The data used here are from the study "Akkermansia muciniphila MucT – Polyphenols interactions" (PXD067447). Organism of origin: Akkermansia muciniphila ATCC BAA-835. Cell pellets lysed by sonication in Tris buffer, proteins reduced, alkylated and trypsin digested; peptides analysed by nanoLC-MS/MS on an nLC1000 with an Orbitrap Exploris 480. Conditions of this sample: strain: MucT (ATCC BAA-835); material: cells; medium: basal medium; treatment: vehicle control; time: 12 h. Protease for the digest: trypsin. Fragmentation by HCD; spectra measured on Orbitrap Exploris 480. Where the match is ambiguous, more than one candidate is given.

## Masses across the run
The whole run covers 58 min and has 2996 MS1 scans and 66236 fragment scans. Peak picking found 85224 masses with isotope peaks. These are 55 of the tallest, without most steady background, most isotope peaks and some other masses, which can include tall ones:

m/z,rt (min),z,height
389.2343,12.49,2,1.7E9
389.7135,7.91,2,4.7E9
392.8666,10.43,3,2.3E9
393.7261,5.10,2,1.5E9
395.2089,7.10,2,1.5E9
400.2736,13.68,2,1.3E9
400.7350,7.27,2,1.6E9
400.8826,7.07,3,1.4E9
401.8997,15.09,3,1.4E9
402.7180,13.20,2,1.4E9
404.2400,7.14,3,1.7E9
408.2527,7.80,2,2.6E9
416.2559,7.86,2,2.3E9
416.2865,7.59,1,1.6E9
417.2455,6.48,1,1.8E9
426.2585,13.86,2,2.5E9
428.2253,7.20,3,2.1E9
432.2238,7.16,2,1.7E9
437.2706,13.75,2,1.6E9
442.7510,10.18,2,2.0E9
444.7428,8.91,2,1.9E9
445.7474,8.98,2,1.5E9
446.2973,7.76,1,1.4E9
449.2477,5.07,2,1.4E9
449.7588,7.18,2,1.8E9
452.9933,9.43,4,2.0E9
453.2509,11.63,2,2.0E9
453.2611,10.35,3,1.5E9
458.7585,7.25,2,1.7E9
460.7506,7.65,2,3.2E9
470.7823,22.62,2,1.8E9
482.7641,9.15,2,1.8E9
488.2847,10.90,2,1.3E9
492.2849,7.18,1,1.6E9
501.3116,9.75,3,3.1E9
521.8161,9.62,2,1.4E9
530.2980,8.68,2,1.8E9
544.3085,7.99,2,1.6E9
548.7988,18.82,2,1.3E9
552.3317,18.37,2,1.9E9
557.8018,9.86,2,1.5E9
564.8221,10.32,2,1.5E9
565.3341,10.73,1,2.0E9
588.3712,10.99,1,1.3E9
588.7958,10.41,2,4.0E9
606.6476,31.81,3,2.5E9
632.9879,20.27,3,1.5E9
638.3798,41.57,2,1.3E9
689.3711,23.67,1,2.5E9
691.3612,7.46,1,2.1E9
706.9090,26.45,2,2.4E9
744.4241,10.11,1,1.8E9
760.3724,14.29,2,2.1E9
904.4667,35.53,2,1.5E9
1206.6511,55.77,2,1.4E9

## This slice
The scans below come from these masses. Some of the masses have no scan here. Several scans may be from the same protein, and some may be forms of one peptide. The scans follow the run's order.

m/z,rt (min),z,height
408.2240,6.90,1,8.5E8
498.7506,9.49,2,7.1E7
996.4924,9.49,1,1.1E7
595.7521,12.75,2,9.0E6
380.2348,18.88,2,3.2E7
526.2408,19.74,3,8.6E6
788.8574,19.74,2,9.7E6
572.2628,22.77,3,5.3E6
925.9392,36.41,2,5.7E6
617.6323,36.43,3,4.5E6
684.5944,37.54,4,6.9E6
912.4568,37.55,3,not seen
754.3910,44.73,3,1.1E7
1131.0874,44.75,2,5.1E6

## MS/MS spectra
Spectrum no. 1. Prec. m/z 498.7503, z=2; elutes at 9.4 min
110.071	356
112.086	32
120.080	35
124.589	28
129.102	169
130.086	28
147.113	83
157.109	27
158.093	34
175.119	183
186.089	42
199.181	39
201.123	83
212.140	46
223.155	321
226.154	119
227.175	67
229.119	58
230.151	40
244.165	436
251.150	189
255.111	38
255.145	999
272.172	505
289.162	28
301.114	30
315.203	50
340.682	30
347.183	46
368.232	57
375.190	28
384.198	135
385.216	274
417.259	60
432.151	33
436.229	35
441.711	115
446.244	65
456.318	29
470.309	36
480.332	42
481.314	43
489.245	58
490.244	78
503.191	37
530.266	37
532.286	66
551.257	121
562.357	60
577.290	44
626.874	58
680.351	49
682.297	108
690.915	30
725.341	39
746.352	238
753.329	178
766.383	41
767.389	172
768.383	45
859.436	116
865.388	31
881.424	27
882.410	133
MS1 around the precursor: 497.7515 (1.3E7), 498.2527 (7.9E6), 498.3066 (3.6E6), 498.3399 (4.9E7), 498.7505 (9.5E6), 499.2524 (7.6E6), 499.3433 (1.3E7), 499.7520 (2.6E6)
Best match: HINADMAPK - firm, 99%
Protein: Phosphopantetheine adenylyltransferase (coaD, B2UMK0)
Fragment assignments:
110.07 imm(H)
129.10 y1-18
130.09 y1-17
147.11 y1
223.16 a2
226.15 y2-18
244.17 y2
251.15 b2
301.11 internal-NAD
315.20 y3
347.18 b3-18
432.15 internal-NADM
436.23 b4
446.24 y4
490.24 parent-17^2
551.26 b5
682.30 b6
725.34 a7
746.35 y7
753.33 b7
859.44 y8

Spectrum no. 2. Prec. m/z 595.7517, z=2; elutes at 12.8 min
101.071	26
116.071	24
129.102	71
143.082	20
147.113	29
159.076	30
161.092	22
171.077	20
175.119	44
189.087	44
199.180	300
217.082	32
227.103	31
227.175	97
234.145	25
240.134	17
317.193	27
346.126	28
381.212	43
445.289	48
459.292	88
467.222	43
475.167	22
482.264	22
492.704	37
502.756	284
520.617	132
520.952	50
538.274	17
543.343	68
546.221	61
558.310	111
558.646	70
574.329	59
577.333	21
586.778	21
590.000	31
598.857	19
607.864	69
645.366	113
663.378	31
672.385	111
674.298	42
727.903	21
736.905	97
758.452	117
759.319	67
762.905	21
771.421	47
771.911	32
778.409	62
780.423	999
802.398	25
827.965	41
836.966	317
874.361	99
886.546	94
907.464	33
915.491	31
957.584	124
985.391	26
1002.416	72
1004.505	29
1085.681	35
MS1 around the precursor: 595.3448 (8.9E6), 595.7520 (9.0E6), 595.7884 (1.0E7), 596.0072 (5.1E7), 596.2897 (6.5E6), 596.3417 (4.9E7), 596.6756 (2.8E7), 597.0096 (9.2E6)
Best match: STQDYEYER - good, 90%
Protein: Phosphopantetheine adenylyltransferase (coaD, B2UMK0)
Fragment assignments:
101.07 imm(Q)
161.09 a2
171.08 b2-18
175.12 y1
189.09 b2
467.22 y3
492.70 y7-18^2
874.36 y6
985.39 y7-17
1002.42 y7
Apparently also in the isolation window: ILSEEEKAKLAEKAAR/3 at m/z 596.01, with b2 227.18, y3 317.19, y4 445.29, y5 574.33, y6 645.37, y7 758.45, y8 886.55, y9 957.58, y10 1085.68

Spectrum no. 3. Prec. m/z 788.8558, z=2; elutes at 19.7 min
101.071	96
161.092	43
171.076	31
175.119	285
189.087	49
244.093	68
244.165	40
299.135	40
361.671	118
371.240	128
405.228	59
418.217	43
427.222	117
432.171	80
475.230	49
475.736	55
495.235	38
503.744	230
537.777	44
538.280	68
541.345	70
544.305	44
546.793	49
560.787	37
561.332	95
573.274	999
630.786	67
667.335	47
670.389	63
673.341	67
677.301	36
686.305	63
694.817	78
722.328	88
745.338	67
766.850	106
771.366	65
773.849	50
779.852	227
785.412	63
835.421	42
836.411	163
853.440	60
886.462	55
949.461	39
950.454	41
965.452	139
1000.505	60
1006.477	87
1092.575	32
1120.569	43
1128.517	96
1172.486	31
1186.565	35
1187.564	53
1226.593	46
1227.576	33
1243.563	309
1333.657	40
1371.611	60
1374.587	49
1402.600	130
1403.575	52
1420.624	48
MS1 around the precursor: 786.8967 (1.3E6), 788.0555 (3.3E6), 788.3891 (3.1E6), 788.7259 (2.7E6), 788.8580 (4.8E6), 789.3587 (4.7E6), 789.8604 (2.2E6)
Against scan 2, this peptide measures about 386.21 Da heavier. Recurring here: scan 2's b2 and y1. Moved by the same mass: that scan's y3 to 853.44 (y6 here).
Best match: STQDYEYERVMR - firm, 99%
Protein: Phosphopantetheine adenylyltransferase (coaD, B2UMK0)
Fragment assignments:
101.07 imm(Q)
161.09 a2
171.08 b2-18
175.12 y1
189.09 b2
244.09 internal-QD
299.14 b3-18
405.23 y3
418.22 y6-18^2
427.22 y6^2
432.17 b4
544.31 y4-17
561.33 y4
573.27 y8^2
630.79 y9^2
673.34 y5-17
686.31 y10-17^2
694.82 y10^2
745.34 y11^2
779.85 parent-18^2
835.42 y6-18
836.41 y6-17
853.44 y6
965.45 y7-17
1128.52 y8-17
1172.49 b9
1371.61 y10-17
1402.60 b11
Apparently also in the isolation window: GRHAGQDLNGIGGENTDEGLPVR/3 at m/z 788.05, with y3 371.24, y5 541.35, y6 670.39, b7 722.33, y7 785.41, y8 886.46, b9 949.46, y9 1000.51, b10 1006.48, y11 1186.57

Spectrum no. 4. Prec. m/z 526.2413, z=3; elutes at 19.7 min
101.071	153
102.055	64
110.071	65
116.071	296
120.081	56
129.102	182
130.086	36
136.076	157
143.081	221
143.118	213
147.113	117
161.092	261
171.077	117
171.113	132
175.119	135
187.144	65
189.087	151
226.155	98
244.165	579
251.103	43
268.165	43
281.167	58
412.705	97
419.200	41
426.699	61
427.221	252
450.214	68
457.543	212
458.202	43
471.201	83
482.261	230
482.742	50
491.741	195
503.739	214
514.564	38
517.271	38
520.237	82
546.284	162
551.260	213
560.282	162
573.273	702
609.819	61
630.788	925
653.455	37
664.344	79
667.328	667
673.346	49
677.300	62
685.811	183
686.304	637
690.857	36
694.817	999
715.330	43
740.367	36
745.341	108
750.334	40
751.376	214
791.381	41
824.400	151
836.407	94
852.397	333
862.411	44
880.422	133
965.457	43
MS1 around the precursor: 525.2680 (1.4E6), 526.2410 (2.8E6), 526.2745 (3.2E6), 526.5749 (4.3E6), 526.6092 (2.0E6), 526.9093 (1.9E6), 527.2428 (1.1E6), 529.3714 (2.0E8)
Same neutral mass as scan 3, in a different charge state and at about the same time. Shared peaks include that scan's b2, y1, y6^2, y8^2, y9^2, y10^2 and y11^2.
Best match: STQDYEYERVMR - firm, 99%
Protein: Phosphopantetheine adenylyltransferase (coaD, B2UMK0)
Fragment assignments:
101.07 imm(Q)
102.06 imm(E)
136.08 imm(Y)
161.09 a2
171.08 b2-18
175.12 y1
189.09 b2
281.17 y4^2
427.22 y6^2
482.74 y7-18^2
491.74 y7^2
520.24 parent-18^3
573.27 y8^2
630.79 y9^2
673.35 y5-17
685.81 y10-18^2
686.30 y10-17^2
694.82 y10^2
745.34 y11^2
836.41 y6-17
965.46 y7-17

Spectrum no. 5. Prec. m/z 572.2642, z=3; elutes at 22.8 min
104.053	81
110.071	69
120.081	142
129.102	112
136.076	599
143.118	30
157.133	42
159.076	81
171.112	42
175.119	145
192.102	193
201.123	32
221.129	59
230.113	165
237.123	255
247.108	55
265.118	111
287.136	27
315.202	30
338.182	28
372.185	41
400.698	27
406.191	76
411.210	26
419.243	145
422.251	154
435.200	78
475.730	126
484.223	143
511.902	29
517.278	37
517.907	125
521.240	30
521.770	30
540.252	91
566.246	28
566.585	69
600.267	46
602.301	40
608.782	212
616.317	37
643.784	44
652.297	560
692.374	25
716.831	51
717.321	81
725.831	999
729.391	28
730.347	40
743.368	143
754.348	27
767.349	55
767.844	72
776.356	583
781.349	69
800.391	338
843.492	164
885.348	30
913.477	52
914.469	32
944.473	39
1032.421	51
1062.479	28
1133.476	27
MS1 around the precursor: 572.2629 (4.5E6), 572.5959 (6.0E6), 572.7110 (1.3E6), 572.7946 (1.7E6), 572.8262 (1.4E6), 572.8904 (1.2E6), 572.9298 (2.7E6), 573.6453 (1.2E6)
Best match: YTFSHEERMDMLR - firm, 99%
Protein: Phosphopantetheine adenylyltransferase (coaD, B2UMK0)
Fragment assignments:
104.05 imm(M)
110.07 imm(H)
120.08 imm(F)
136.08 imm(Y)
175.12 y1
237.12 a2
247.11 b2-18
265.12 b2
411.21 y6^2
419.24 y3
435.20 y10^3
475.73 y7^2
484.22 y11^3
517.91 y12^3
540.25 y8^2
566.59 parent-17^3
600.27 y9-17^2
608.78 y9^2
643.78 y10-17^2
652.30 y10^2
716.83 y11-18^2
717.32 y11-17^2
725.83 y11^2
767.35 y12-18^2
767.84 y12-17^2
776.36 y12^2
1062.48 y8-17

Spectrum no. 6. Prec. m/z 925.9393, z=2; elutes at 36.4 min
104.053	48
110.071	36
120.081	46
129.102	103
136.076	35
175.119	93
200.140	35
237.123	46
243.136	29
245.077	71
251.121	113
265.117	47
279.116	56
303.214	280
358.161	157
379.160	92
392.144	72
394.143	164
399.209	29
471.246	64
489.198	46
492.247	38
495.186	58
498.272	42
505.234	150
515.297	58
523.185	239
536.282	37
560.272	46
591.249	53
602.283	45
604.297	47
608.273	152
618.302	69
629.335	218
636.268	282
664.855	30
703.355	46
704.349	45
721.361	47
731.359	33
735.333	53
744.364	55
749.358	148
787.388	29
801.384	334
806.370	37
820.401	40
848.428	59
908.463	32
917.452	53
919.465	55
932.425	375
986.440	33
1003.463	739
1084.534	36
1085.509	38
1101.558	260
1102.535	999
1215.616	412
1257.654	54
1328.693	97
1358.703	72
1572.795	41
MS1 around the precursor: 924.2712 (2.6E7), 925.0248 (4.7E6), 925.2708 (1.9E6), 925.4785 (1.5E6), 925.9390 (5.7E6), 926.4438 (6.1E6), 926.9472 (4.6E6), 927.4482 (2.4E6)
Best match: MFDELIVAMGDNPDKR - firm, 99%
Protein: Phosphopantetheine adenylyltransferase (coaD, B2UMK0)
Fragment assignments:
104.05 imm(M)
120.08 imm(F)
175.12 y1
243.14 internal-EL
245.08 internal-DE
251.12 a2
279.12 b2
303.21 y2
358.16 internal-DEL
392.14 internal-FDE
394.14 b3
471.25 internal-DELI
498.27 y4-17
515.30 y4
523.19 b4
608.27 a5
629.34 y5
636.27 b5
664.86 y12^2
721.36 a6
744.36 y6
749.36 b6
801.38 y7
848.43 b7
919.47 b8
932.43 y8
986.44 y9-17
1003.46 y9
1084.53 y10-18
1085.51 y10-17
1102.54 y10
1215.62 y11
1328.69 y12

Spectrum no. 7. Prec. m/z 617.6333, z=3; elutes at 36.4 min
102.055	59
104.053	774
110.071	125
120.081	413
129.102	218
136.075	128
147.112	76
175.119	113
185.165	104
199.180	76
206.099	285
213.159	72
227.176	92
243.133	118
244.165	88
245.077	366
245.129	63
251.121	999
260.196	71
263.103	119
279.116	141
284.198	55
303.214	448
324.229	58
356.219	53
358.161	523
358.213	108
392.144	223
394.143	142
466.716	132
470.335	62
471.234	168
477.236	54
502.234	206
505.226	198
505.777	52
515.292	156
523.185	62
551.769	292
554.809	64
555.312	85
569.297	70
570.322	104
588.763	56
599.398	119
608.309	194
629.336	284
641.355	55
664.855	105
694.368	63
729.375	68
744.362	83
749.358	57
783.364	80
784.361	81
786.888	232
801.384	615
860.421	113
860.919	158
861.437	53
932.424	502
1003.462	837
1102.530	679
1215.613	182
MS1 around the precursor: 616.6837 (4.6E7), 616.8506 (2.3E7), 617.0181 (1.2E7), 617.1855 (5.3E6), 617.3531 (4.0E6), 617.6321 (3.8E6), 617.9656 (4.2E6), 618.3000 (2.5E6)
The same neutral mass as scan 6, at another charge and at about the same time. Recurring here: that scan's y5, y6, y7, y8, y9, y10, y11 and y12^2.
Best match: MFDELIVAMGDNPDKR - firm, 99%
Protein: Phosphopantetheine adenylyltransferase (coaD, B2UMK0)
Fragment assignments:
102.06 imm(E)
104.05 imm(M)
120.08 imm(F)
175.12 y1
185.17 internal-IV-28
199.18 internal-LI-28
213.16 internal-IV
227.18 internal-LI
243.13 internal-EL
245.08 internal-DE
251.12 a2
263.10 internal-FD
279.12 b2
284.20 internal-IVA
303.21 y2
356.22 internal-ELI
358.16 internal-DEL
392.14 internal-FDE
394.14 b3
466.72 y8^2
502.23 y9^2
505.23 internal-FDEL
515.29 y4
523.19 b4
551.77 y10^2
608.31 y11^2
629.34 y5
664.86 y12^2
729.38 y13^2
744.36 y6
749.36 b6
784.36 y7-17
786.89 y14^2
801.38 y7
860.42 y15^2
860.92 y15^2+i
932.42 y8
1003.46 y9
1102.53 y10
1215.61 y11

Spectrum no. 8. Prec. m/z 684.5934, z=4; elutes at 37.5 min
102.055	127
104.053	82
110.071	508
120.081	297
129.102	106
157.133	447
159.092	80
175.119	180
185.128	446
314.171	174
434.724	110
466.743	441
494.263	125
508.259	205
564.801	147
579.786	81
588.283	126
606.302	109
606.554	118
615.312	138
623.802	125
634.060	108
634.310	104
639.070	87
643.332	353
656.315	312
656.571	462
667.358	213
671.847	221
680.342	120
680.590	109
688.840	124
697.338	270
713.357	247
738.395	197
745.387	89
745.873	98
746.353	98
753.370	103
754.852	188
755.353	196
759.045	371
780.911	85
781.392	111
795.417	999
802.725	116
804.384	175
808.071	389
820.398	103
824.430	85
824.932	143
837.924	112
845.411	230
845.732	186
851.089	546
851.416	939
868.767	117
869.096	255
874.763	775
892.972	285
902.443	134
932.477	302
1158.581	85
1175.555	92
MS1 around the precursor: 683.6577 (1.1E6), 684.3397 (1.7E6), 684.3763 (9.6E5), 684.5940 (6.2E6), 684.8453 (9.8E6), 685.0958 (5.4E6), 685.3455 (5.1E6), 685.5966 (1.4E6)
Best match: IAEFHNRFLVDFANEHGATFMLR - firm, 99%
Protein: Phosphopantetheine adenylyltransferase (coaD, B2UMK0)
Fragment assignments:
102.06 imm(E)
104.05 imm(M)
110.07 imm(H)
120.08 imm(F)
157.13 a2
175.12 y1
185.13 b2
314.17 b3
434.72 b7^2
466.74 y8^2
508.26 b8^2
564.80 b9^2
588.28 y10^2
606.30 y20^4
606.55 y20^4+i
623.80 y11^2
667.36 y5
671.85 b11^2
680.34 parent-17^4
680.59 parent-17^4+i
697.34 y12^2
713.36 y18^3
738.40 y6
745.39 b12^2
754.85 y13^2
755.35 y13^2+i
759.05 y19^3
795.42 y7
804.38 y14^2
808.07 y20^3
837.92 b14^2
851.09 y21^3
851.42 b7-17
874.76 y22^3
902.44 b15^2
932.48 y8
1175.56 y10

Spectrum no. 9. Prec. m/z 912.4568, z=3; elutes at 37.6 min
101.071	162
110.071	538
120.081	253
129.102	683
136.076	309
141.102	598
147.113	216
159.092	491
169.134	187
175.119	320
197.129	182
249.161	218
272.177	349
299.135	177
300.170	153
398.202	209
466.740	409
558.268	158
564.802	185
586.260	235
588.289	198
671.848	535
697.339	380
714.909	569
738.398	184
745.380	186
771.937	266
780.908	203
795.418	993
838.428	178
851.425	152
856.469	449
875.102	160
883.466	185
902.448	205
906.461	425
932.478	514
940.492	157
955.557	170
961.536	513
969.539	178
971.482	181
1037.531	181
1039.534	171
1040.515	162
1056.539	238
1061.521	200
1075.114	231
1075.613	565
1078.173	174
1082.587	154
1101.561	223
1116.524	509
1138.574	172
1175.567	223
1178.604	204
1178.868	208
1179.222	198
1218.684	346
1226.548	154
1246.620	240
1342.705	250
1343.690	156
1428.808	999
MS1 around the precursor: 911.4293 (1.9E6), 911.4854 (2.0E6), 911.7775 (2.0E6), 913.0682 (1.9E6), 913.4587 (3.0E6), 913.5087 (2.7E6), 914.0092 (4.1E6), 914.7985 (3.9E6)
The same neutral mass as scan 8, at another charge and at about the same time. Shared peaks include scan 8's y1, y6, y7, y8, y8^2, y10, y10^2 and y12^2.
Best match: IAEFHNRFLVDFANEHGATFMLR - good, 90%
Protein: Phosphopantetheine adenylyltransferase (coaD, B2UMK0)
Fragment assignments:
110.07 imm(H)
120.08 imm(F)
175.12 y1
466.74 y8^2
564.80 b9^2
588.29 y10^2
671.85 b11^2
697.34 y12^2
738.40 y6
745.38 b12^2
780.91 b13^2
795.42 y7
851.43 b7-17
902.45 b15^2
906.46 parent-18^3
932.48 y8
1061.52 y9
1175.57 y10
1246.62 y11
1342.71 b11

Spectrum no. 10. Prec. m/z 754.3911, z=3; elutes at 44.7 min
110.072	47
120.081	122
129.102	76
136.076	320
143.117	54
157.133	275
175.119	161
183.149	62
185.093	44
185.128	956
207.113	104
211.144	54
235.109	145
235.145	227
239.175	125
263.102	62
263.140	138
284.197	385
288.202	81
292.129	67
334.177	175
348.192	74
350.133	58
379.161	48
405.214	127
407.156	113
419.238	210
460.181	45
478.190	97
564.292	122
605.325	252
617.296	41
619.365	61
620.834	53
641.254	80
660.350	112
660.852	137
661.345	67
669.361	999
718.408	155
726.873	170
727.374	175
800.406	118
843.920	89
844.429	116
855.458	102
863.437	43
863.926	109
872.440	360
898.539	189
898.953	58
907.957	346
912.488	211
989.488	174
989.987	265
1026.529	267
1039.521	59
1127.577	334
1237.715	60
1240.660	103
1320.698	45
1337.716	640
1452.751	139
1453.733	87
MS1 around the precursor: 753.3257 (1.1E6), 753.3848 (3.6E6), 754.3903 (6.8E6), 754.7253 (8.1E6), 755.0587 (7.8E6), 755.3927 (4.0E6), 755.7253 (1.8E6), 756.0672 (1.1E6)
Best match: IAVYAGSFDPLTNGHLWMIR - firm, 99%
Protein: Phosphopantetheine adenylyltransferase (coaD, B2UMK0)
Fragment assignments:
110.07 imm(H)
120.08 imm(F)
136.08 imm(Y)
157.13 a2
175.12 y1
183.15 internal-PL-28
185.13 b2
207.11 internal-YA-28
211.14 internal-PL
235.11 internal-YA
235.15 internal-VY-28
263.10 internal-FD
263.14 internal-VY
284.20 b3
288.20 y2
292.13 internal-YAG
334.18 internal-AVY
350.13 internal-SFD
379.16 internal-YAGS
405.21 internal-AVYA
407.16 internal-GSFD
564.29 y9^2
605.33 y4
620.83 y10^2
660.35 y11-18^2
660.85 y11-17^2
669.36 y11^2
718.41 y5
726.87 y12^2
727.37 y12^2+i
800.41 y13^2
843.92 y14^2
844.43 y14^2+i
855.46 y6
863.44 y15-18^2
863.93 y15-17^2
872.44 y15^2
898.95 y16-18^2
907.96 y16^2
912.49 y7
989.49 y17^2
989.99 y17^2+i
1026.53 y8
1127.58 y9
1240.66 y10
1320.70 y11-17
1337.72 y11
1452.75 y12

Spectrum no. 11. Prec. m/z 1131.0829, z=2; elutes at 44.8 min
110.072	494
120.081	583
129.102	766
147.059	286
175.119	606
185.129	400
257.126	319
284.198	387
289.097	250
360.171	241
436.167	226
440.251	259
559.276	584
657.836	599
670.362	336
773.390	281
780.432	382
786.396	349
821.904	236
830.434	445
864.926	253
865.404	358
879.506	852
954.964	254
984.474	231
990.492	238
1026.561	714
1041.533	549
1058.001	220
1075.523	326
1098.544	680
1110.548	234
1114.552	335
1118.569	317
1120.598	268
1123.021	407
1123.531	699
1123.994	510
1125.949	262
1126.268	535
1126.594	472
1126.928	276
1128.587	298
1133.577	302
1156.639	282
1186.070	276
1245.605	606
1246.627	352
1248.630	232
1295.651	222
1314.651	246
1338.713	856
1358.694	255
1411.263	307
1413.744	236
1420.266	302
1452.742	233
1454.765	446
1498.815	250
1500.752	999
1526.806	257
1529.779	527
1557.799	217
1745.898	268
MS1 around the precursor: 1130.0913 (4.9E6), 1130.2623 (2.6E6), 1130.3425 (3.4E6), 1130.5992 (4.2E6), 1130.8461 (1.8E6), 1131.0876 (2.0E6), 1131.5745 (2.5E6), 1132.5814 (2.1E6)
The same neutral mass as scan 10, at another charge and at about the same time. Recurring here: scan 10's b2, b3, y1 and y12.
Best match: IAVYAGSFDPLTNGHLWMIR - tentative, 60%
Protein: Phosphopantetheine adenylyltransferase (coaD, B2UMK0), if the peptide is right
Fragment assignments:
110.07 imm(H)
120.08 imm(F)
175.12 y1
185.13 b2
284.20 b3
1110.55 y9-17
1452.74 y12

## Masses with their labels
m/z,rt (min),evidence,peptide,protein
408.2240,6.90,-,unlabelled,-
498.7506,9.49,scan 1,HINADMAPK,coaD
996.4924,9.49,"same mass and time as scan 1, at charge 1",HINADMAPK,coaD
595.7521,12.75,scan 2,STQDYEYER,coaD
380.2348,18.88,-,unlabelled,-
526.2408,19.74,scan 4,STQDYEYERVMR,coaD
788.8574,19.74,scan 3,STQDYEYERVMR,coaD
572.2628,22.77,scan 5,YTFSHEERMDMLR,coaD
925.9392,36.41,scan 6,MFDELIVAMGDNPDKR,coaD
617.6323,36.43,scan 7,MFDELIVAMGDNPDKR,coaD
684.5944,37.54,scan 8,IAEFHNRFLVDFANEHGATFMLR,coaD
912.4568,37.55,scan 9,IAEFHNRFLVDFANEHGATFMLR,coaD
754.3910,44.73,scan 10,IAVYAGSFDPLTNGHLWMIR,coaD
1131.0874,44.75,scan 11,IAVYAGSFDPLTNGHLWMIR (uncertain),"coaD, if the peptide is right"

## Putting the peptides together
- Scans 1, 2, 3, 4, 5, 6, 7, 8, 9 and 10: 7 peptides of Phosphopantetheine adenylyltransferase (coaD, B2UMK0). These scans cover residues 4-23, 28-56, 67-89 and 93-113 of its 169 residues. Scan 11 may belong here too.